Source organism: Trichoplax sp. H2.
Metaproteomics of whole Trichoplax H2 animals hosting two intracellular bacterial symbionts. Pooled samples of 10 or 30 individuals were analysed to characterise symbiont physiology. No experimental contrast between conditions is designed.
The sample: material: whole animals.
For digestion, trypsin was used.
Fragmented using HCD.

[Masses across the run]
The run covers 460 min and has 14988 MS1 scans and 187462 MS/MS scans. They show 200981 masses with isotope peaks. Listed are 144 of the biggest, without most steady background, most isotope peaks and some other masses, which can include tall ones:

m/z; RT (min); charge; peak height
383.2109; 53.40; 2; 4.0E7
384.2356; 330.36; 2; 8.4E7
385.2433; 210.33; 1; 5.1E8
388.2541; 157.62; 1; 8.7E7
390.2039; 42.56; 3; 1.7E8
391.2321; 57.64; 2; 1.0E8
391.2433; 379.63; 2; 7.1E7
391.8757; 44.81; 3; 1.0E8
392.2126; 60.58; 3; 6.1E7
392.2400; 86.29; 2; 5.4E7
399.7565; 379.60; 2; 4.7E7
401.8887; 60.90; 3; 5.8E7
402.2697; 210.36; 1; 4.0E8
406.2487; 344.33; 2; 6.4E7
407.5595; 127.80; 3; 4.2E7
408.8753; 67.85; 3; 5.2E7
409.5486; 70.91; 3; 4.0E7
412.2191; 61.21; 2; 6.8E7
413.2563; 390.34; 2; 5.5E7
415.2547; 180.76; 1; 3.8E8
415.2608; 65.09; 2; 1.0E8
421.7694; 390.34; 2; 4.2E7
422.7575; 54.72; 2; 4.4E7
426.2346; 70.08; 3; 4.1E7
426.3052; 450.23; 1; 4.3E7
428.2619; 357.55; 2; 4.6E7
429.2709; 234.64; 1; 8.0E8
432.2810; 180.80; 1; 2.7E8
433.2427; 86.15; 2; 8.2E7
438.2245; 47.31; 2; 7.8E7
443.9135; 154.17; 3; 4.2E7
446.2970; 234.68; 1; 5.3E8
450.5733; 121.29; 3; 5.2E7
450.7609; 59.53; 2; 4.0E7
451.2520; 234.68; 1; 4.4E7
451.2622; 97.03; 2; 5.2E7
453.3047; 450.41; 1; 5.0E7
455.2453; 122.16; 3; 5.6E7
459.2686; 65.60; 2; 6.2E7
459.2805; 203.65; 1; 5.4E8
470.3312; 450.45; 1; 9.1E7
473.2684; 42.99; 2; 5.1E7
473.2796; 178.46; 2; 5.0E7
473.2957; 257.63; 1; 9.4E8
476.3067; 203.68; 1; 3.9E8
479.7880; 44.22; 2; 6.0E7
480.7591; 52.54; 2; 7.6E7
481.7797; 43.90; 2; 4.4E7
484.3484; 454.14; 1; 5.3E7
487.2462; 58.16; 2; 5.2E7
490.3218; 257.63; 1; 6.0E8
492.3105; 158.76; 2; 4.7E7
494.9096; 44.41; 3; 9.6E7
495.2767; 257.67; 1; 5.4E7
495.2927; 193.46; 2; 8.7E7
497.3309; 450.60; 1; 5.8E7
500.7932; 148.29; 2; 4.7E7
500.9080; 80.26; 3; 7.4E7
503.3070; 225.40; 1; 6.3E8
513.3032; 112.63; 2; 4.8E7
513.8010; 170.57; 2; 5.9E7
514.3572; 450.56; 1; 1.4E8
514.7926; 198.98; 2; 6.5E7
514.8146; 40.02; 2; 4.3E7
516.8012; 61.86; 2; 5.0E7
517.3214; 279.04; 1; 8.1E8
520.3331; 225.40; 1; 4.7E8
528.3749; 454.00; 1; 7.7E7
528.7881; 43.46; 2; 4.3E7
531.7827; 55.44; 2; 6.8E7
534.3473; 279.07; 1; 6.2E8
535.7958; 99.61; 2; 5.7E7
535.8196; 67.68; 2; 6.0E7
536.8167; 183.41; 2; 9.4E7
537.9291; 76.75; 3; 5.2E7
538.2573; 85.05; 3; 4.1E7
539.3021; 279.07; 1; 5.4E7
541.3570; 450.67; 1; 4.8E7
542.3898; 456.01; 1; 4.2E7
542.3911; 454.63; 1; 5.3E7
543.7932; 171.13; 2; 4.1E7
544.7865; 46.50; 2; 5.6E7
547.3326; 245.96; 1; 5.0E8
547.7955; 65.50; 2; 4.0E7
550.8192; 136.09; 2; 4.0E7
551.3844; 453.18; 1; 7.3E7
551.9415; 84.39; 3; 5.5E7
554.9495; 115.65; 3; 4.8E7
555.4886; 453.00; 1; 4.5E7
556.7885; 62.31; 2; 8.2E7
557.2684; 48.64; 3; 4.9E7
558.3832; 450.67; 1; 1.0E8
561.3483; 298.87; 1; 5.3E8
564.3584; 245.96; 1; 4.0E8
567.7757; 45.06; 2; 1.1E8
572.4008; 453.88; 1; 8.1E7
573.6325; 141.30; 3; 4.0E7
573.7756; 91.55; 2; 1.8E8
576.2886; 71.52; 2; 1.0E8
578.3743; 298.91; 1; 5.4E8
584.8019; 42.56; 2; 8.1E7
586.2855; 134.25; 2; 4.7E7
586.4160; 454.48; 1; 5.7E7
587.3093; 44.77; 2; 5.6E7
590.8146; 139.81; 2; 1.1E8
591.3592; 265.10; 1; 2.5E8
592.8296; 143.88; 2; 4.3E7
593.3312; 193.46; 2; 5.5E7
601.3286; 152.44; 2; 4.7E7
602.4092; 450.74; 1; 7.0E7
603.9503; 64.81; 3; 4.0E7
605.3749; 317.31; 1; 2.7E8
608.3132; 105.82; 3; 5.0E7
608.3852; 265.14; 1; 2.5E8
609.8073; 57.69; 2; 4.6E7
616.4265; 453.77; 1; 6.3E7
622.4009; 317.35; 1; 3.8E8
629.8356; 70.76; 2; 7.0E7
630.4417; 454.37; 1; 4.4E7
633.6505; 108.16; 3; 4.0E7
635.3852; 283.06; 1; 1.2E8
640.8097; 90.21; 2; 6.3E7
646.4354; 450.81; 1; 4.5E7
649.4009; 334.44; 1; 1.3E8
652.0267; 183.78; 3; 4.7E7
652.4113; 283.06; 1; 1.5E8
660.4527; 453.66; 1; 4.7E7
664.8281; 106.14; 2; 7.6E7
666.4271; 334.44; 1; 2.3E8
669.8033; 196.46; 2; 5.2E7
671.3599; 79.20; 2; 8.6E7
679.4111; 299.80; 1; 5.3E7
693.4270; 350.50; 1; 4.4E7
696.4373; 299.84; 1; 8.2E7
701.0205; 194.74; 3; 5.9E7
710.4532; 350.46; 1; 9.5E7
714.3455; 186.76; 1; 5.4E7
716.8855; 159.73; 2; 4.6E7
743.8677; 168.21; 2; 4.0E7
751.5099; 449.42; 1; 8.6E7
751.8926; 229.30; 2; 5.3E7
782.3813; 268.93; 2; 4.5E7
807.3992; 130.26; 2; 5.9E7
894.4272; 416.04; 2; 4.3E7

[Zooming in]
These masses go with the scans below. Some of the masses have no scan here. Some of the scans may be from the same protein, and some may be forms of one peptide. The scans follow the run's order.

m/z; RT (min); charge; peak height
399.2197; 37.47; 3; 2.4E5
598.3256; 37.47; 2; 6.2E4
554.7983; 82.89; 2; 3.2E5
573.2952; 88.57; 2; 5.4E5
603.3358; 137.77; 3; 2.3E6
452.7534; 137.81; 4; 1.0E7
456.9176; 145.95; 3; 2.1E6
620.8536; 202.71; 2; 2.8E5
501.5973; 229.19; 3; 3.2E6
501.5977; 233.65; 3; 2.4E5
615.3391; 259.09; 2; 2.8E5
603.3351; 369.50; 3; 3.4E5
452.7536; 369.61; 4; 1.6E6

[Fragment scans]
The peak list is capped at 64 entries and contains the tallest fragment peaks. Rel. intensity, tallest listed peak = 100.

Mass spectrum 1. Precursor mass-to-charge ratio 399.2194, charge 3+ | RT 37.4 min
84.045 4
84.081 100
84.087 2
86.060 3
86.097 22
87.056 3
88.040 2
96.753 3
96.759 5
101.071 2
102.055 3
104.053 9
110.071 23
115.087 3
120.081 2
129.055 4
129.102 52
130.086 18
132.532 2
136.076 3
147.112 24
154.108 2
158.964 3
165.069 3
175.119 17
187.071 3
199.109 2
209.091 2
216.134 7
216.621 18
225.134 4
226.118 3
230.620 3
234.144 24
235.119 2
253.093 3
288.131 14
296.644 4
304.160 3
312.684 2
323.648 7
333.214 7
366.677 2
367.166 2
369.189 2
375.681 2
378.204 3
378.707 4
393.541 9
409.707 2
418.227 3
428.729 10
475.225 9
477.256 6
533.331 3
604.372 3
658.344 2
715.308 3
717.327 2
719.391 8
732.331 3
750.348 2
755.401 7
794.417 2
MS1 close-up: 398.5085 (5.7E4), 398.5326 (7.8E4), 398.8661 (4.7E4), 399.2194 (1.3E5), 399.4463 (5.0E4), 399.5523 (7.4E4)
Peaks accounted for: 147.112 (y1); 234.144 (y2); 333.214 (y3); 533.331 (y5); 604.372 (y6); 719.391 (y7); 428.729 (y8(2+)); 477.256 (b4); 296.644 (b5(2+)); 750.348 (b7); 375.681 (b7(2+)); 129.102 (y1-18); 130.086 (y1-17); 216.134 (y2-18); 225.134 (b2-18); 226.118 (b2-17); 230.620 (b4-17(2+)); 288.131 (b5-17(2+)); 323.648 (b6-17(2+)); 732.331 (b7-18); 366.677 (b7-18(2+)); 367.166 (b7-17(2+)); 393.541 (parent-17(3+)); 187.071 (internal-DA); 235.119 (internal-PH); 253.093 (internal-HD); 84.081 (immonium K-17); 86.097 (immonium L/I); 87.056 (immonium N); 88.040 (immonium D); 110.071 (immonium H)
Matches: {"KNPHDASLVSK": "confident, 99%"}

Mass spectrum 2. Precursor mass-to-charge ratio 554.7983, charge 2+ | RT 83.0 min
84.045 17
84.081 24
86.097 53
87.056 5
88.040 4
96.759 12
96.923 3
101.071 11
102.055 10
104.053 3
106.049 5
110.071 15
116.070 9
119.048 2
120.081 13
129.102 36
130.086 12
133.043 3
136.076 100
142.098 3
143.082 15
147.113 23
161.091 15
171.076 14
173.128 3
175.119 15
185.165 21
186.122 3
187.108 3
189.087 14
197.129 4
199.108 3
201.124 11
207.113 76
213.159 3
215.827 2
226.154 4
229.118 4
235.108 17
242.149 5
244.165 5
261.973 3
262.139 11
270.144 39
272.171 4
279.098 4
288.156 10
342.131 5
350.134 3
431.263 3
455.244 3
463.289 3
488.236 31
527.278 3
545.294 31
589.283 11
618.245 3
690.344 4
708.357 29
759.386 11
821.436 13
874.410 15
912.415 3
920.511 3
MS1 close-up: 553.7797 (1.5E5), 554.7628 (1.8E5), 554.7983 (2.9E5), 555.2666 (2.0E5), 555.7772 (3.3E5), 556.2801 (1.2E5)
Peaks accounted for: 147.113 (y1); 545.294 (y5); 708.357 (y6); 821.436 (y7); 920.511 (y8); 189.087 (b2); 288.156 (b3); 129.102 (y1-18); 130.086 (y1-17); 527.278 (y5-18); 690.344 (y6-18); 171.076 (b2-18); 270.144 (b3-18); 161.091 (a2); 173.128 (internal-TV-28); 185.165 (internal-VI-28); 201.124 (internal-TV); 213.159 (internal-VI); 84.045 (immonium E-18); 84.081 (immonium K-17); 86.097 (immonium L/I); 102.055 (immonium E); 136.076 (immonium Y)
Matches: {"STVIYPATEK": "confident, 99%"}

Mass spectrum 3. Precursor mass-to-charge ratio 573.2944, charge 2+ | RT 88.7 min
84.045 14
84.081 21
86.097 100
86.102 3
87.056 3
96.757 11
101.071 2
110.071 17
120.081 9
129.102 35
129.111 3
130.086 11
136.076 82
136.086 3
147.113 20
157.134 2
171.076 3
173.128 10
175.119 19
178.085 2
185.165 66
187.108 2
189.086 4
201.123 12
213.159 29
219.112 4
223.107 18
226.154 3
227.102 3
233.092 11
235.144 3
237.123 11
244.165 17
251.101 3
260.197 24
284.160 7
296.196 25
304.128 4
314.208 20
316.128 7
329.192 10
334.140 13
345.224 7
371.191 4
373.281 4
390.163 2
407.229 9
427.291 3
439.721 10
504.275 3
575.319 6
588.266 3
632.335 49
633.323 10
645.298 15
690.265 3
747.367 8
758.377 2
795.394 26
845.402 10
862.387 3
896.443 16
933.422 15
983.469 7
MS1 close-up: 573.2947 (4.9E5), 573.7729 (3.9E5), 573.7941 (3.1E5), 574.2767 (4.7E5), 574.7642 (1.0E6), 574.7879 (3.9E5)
Peaks accounted for: 147.113 (y1); 244.165 (y2); 407.229 (y3); 633.323 (y5); 747.367 (y6); 862.387 (y7); 933.422 (y8); 213.159 (b2); 129.102 (y1-18); 130.086 (y1-17); 226.154 (y2-18); 185.165 (a2); 227.102 (internal-PE); 390.163 (internal-PEY); 84.045 (immonium E-18); 84.081 (immonium K-17); 86.097 (immonium L/I); 87.056 (immonium N); 136.076 (immonium Y)
Matches: {"VLADNPEYPK": "confident, 99%"}
Likely interfering peptide: YSTYGASLER, charge 2, m/z 573.77; its peaks: 175.119 (y1); 251.101 (b2); 504.275 (y4); 632.335 (y6); 795.394 (y7); 896.443 (y8)

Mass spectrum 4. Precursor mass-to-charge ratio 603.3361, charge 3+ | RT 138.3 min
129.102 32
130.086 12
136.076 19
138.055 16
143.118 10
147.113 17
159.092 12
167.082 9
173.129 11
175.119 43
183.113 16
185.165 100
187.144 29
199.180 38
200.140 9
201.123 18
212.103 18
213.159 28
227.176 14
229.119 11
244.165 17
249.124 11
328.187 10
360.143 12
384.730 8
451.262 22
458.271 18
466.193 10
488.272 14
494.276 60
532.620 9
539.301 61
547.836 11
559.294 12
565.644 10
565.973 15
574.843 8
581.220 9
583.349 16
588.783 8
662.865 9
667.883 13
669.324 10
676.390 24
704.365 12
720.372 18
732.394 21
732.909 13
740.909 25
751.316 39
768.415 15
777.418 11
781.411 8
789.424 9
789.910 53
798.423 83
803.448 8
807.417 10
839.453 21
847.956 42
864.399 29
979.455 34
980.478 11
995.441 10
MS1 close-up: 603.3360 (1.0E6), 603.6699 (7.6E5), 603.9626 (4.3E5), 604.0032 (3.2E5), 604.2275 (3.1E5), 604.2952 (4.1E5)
Peaks accounted for: 175.119 (y1); 458.271 (y4); 384.730 (y7(2+)); 583.349 (y11(2+)); 676.390 (y12(2+)); 740.909 (y13(2+)); 494.276 (y13(3+)); 798.423 (y14(2+)); 532.620 (y14(3+)); 847.956 (y15(2+)); 565.644 (y15(3+)); 213.159 (b2); 328.187 (b3); 732.394 (y13-17(2+)); 789.424 (y14-18(2+)); 789.910 (y14-17(2+)); 185.165 (a2); 159.092 (immonium W)
Matches: {"IVDEWAGLRPGRPSVR": "confident, 99%"}

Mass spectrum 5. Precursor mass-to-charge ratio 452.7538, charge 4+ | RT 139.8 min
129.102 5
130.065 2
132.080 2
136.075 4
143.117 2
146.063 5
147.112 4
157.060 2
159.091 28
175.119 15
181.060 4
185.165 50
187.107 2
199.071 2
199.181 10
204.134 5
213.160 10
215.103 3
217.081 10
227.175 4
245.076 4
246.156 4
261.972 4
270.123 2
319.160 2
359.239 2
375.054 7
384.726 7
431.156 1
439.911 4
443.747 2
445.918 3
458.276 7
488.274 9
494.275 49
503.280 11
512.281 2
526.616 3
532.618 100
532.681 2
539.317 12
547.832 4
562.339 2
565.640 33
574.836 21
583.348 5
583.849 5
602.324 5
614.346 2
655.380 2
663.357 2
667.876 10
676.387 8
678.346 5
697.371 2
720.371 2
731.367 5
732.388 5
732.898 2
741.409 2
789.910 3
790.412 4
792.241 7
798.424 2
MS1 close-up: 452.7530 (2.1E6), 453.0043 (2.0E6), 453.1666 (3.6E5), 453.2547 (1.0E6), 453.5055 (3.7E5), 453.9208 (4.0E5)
Same neutral mass as scan 4, in a different charge state. Recurring here: scan 4's y4, y7(2+), y11(2+), y12(2+), y13(3+), y14(2+), y14(3+) and y15(3+).
Peaks accounted for: 175.119 (y1); 458.276 (y4); 384.726 (y7(2+)); 547.832 (y10(2+)); 583.348 (y11(2+)); 676.387 (y12(2+)); 494.275 (y13(3+)); 798.424 (y14(2+)); 532.618 (y14(3+)); 565.640 (y15(3+)); 213.160 (b2); 539.317 (y10-17(2+)); 574.836 (y11-17(2+)); 667.876 (y12-17(2+)); 789.910 (y14-17(2+)); 185.165 (a2); 187.107 (internal-SV); 215.103 (internal-VD); 217.081 (internal-DE-28); 245.076 (internal-DE); 431.156 (internal-DEW); 159.091 (immonium W); 583.849 (y11(2+) M+1); 790.412 (y14-17(2+) M+1)
Matches: {"IVDEWAGLRPGRPSVR": "confident, 99%"}

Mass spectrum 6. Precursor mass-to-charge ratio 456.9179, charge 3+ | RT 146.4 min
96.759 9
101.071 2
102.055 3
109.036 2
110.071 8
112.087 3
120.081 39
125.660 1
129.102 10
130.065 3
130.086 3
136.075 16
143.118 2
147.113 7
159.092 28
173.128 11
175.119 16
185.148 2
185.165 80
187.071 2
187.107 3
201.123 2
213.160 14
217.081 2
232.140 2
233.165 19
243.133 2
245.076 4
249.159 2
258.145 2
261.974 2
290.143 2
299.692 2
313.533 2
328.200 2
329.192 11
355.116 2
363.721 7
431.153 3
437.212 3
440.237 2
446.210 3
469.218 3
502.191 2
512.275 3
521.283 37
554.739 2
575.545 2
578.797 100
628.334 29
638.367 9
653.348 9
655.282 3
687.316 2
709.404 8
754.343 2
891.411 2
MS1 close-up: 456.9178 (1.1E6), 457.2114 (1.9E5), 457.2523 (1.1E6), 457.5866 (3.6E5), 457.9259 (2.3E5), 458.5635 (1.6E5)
Against scan 5, the neutral mass is about 439.25 Da lighter. Shared peaks include that scan's b2 and y1. Moved by the same mass, divided by the ion's charge: scan 5's y10(2+) to 328.200 (y6(2+) here), y11(2+) to 363.721 (y7(2+) here), y14(2+) to 578.797 (y10(2+) here).
Peaks accounted for: 175.119 (y1); 232.140 (y2); 329.192 (y3); 299.692 (y5(2+)); 328.200 (y6(2+)); 363.721 (y7(2+)); 521.283 (y9(2+)); 578.797 (y10(2+)); 628.334 (y11(2+)); 213.160 (b2); 638.367 (y6-17); 709.404 (y7-17); 185.165 (a2); 217.081 (internal-DE-28); 245.076 (internal-DE); 431.153 (internal-DEW); 502.191 (internal-DEWA); 102.055 (immonium E); 112.087 (immonium R-17); 159.092 (immonium W)
Matches: {"IVDEWAGLRPGR": "confident, 99%"}

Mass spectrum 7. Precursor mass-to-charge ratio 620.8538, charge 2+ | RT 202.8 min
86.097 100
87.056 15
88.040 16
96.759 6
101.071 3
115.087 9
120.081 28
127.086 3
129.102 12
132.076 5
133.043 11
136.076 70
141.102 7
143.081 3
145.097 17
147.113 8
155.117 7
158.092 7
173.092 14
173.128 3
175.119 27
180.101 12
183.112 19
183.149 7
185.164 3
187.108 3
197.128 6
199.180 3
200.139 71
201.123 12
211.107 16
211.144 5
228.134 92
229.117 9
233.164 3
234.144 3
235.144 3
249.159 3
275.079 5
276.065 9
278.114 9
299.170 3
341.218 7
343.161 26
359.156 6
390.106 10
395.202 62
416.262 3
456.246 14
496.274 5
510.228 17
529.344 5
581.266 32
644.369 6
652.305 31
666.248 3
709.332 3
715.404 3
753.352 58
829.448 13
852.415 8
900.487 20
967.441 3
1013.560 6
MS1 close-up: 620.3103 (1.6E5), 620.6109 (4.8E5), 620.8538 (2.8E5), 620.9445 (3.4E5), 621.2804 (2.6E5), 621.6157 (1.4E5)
Peaks accounted for: 175.119 (y1); 416.262 (y4); 529.344 (y5); 644.369 (y6); 715.404 (y7); 829.448 (y8); 900.487 (y9); 1013.560 (y10); 228.134 (b2); 341.218 (b3); 158.092 (y1-17); 211.107 (b2-17); 200.139 (a2); 299.170 (internal-NIA); 86.097 (immonium L/I); 87.056 (immonium N); 88.040 (immonium D)
Matches: {"LNIANADLALGR": "confident, 99%"}

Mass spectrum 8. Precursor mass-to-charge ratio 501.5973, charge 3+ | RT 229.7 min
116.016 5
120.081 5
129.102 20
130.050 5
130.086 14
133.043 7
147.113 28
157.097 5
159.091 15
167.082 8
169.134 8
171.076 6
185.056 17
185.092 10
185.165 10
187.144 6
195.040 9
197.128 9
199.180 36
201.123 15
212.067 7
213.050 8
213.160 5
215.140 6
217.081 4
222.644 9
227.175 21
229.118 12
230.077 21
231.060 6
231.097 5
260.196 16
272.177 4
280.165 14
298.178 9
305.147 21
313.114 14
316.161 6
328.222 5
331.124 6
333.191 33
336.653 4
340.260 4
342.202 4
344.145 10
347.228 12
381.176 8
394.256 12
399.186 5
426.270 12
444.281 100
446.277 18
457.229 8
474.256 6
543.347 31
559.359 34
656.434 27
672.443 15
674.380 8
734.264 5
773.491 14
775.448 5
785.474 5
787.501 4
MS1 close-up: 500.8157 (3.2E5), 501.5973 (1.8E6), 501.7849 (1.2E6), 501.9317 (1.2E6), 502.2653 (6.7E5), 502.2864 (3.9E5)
Peaks accounted for: 147.113 (y1); 260.196 (y2); 347.228 (y3); 444.281 (y4); 222.644 (y4(2+)); 543.347 (y5); 272.177 (y5(2+)); 656.434 (y6); 785.474 (y7); 227.175 (b2); 342.202 (b3); 457.229 (b4); 129.102 (y1-18); 130.086 (y1-17); 426.270 (y4-18); 199.180 (a2); 157.097 (internal-PS-28); 167.082 (internal-PS-18); 169.134 (internal-VP-28); 185.092 (internal-PS); 185.165 (internal-IV-28); 197.128 (internal-VP); 201.123 (internal-SL); 213.160 (internal-IV); 229.118 (internal-LD); 231.060 (internal-DD); 231.097 (internal-TE); 344.145 (internal-LDD); 133.043 (immonium C(cam))
Matches: {"ILDDC[+57.0215]TEIVPSLK": "confident, 99%"}
Likely interfering peptide: DNTILLWK, charge 2, m/z 501.78; its peaks: 230.077 (b2); 331.124 (b3); 333.191 (y2); 446.277 (y3); 559.359 (y4); 672.443 (y5); 773.491 (y6)

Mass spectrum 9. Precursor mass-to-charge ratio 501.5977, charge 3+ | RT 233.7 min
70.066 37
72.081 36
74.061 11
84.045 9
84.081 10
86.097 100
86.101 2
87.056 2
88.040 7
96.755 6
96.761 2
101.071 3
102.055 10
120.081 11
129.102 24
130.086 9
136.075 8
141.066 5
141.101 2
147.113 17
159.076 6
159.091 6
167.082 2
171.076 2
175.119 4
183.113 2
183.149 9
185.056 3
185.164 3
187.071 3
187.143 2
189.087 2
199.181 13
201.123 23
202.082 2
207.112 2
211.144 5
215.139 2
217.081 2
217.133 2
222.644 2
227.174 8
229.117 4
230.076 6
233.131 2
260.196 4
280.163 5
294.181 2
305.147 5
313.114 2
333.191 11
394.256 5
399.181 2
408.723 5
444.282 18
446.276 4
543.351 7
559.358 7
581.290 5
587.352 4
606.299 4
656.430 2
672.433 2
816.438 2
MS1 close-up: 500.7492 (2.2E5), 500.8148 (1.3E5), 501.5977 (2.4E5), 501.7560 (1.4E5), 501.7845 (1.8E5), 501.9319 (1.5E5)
Same precursor as scan 8, but 4 min later. Shared peaks include scan 8's b2, y1, y2, y4, y4(2+), y5 and y6.
Peaks accounted for: 147.113 (y1); 74.061 (y1(2+)); 260.196 (y2); 444.282 (y4); 222.644 (y4(2+)); 543.351 (y5); 656.430 (y6); 581.290 (y10(2+)); 227.174 (b2); 129.102 (y1-18); 130.086 (y1-17); 199.181 (a2); 183.113 (internal-SL-18); 201.123 (internal-SL); 229.117 (internal-LD); 70.066 (immonium P); 72.081 (immonium V); 84.045 (immonium E-18); 84.081 (immonium K-17); 86.097 (immonium L/I); 88.040 (immonium D); 102.055 (immonium E)
Matches: {"ILDDC[+57.0215]TEIVPSLK": "confident, 99%"}

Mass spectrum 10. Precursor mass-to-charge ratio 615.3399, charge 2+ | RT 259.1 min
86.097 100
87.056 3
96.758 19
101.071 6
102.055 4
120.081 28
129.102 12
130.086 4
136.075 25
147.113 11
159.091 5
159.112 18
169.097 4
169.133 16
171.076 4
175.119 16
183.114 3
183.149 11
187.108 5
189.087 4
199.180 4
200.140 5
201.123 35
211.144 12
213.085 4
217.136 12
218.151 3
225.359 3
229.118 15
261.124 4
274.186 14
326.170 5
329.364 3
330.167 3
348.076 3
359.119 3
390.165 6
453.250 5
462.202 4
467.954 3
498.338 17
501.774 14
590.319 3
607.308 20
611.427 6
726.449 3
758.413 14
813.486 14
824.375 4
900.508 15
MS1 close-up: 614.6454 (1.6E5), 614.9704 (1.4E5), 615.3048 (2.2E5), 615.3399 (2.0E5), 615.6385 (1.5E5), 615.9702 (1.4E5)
Peaks accounted for: 175.119 (y1); 498.338 (y4); 611.427 (y5); 726.449 (y6); 813.486 (y7); 900.508 (y8); 229.118 (b2); 330.167 (b3); 201.123 (a2); 171.076 (internal-TS-18); 183.149 (internal-LP-28); 189.087 (internal-TS); 211.144 (internal-LP); 326.170 (internal-DLP); 86.097 (immonium L/I)
Matches: {"DLTSSDLPLLR": "confident, 99%"}

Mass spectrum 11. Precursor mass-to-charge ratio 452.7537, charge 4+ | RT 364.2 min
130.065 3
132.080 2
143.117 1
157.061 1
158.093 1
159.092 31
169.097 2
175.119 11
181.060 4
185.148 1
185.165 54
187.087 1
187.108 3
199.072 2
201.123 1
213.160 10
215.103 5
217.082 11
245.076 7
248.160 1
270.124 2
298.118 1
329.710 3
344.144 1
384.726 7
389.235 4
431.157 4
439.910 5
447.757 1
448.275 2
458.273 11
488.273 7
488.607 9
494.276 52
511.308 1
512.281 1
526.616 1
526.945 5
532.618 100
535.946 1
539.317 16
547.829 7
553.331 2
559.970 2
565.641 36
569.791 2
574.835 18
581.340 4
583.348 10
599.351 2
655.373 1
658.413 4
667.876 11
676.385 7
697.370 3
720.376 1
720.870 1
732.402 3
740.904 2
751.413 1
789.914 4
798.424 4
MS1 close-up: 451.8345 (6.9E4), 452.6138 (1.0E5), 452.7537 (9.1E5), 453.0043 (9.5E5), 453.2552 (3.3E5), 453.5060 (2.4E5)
Same precursor as scan 5, but 224 min later. The peaks in common include that scan's y7(2+), y10(2+), y11(2+), y12(2+), y13(3+), y14(2+), y14(3+) and y15(3+).
Peaks accounted for: 175.119 (y1); 458.273 (y4); 384.726 (y7(2+)); 547.829 (y10(2+)); 583.348 (y11(2+)); 389.235 (y11(3+)); 676.385 (y12(2+)); 740.904 (y13(2+)); 494.276 (y13(3+)); 798.424 (y14(2+)); 532.618 (y14(3+)); 565.641 (y15(3+)); 213.160 (b2); 158.093 (y1-17); 539.317 (y10-17(2+)); 574.835 (y11-17(2+)); 667.876 (y12-17(2+)); 732.402 (y13-17(2+)); 789.914 (y14-17(2+)); 185.165 (a2); 169.097 (internal-SV-18); 187.108 (internal-SV); 215.103 (internal-VD); 217.082 (internal-DE-28); 245.076 (internal-DE); 344.144 (internal-VDE); 431.157 (internal-DEW); 159.092 (immonium W)
Matches: {"IVDEWAGLRPGRPSVR": "confident, 99%"}

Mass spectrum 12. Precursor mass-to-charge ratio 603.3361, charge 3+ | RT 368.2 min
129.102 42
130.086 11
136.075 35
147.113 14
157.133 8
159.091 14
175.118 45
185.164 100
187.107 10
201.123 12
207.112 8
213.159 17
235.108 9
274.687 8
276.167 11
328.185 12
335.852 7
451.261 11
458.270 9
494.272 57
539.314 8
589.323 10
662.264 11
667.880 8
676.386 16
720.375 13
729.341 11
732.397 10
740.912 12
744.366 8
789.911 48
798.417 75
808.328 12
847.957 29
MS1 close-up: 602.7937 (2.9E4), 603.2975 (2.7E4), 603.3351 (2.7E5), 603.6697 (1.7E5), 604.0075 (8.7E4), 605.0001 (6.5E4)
Same precursor as scan 4, but 230 min later. The peaks in common include that scan's b3, y1, y4, y12(2+), y13(2+), y13(3+), y14(2+) and y15(2+).
Peaks accounted for: 175.118 (y1); 458.270 (y4); 676.386 (y12(2+)); 740.912 (y13(2+)); 494.272 (y13(3+)); 798.417 (y14(2+)); 847.957 (y15(2+)); 213.159 (b2); 328.185 (b3); 539.314 (y10-17(2+)); 732.397 (y13-17(2+)); 789.911 (y14-17(2+)); 185.164 (a2); 187.107 (internal-SV); 159.091 (immonium W)
Matches: {"IVDEWAGLRPGRPSVR": "probable, 90%"}

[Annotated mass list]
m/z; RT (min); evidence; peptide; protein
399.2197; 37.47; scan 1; KNPHDASLVSK; Tetratricopeptide repeat protein 21B (B3RPN7)
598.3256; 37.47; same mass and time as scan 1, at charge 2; KNPHDASLVSK; Tetratricopeptide repeat protein 21B (B3RPN7)
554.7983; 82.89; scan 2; STVIYPATEK; m7GpppX diphosphatase (B3RIU5)
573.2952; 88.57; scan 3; VLADNPEYPK; Tetratricopeptide repeat protein 21B (B3RPN7)
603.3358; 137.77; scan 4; IVDEWAGLRPGRPSVR; FAD dependent oxidoreductase domain-containing protein (B3S2T6)
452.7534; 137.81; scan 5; IVDEWAGLRPGRPSVR; FAD dependent oxidoreductase domain-containing protein (B3S2T6)
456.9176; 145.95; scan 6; IVDEWAGLRPGR; FAD dependent oxidoreductase domain-containing protein (B3S2T6)
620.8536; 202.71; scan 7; LNIANADLALGR; Tetratricopeptide repeat protein 21B (B3RPN7)
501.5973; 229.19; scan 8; ILDDC[+57.0215]TEIVPSLK; FAD dependent oxidoreductase domain-containing protein (B3S2T6)
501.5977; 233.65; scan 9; ILDDC[+57.0215]TEIVPSLK; FAD dependent oxidoreductase domain-containing protein (B3S2T6)
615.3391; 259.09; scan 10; DLTSSDLPLLR; m7GpppX diphosphatase (B3RIU5)
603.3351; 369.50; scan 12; IVDEWAGLRPGRPSVR; FAD dependent oxidoreductase domain-containing protein (B3S2T6)
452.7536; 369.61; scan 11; IVDEWAGLRPGRPSVR; FAD dependent oxidoreductase domain-containing protein (B3S2T6)

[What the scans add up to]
- Scans 1, 3 and 7: 3 peptides of Tetratricopeptide repeat protein 21B (TRIADDRAFT_53605, B3RPN7, Trichoplax adhaerens). These scans cover residues 660-671, 755-765 and 1291-1300 of its 1315 residues.
- Scans 2 and 10: 2 peptides of m7GpppX diphosphatase (TRIADDRAFT_18652, B3RIU5, Trichoplax adhaerens). These scans cover residues 86-95 and 189-199 of its 295 residues.
- Scans 4, 5, 6, 8, 9, 11 and 12: 3 peptides of FAD dependent oxidoreductase domain-containing protein (TRIADDRAFT_64116, B3S2T6, Trichoplax adhaerens). These scans cover residues 285-297 and 301-316 of its 370 residues.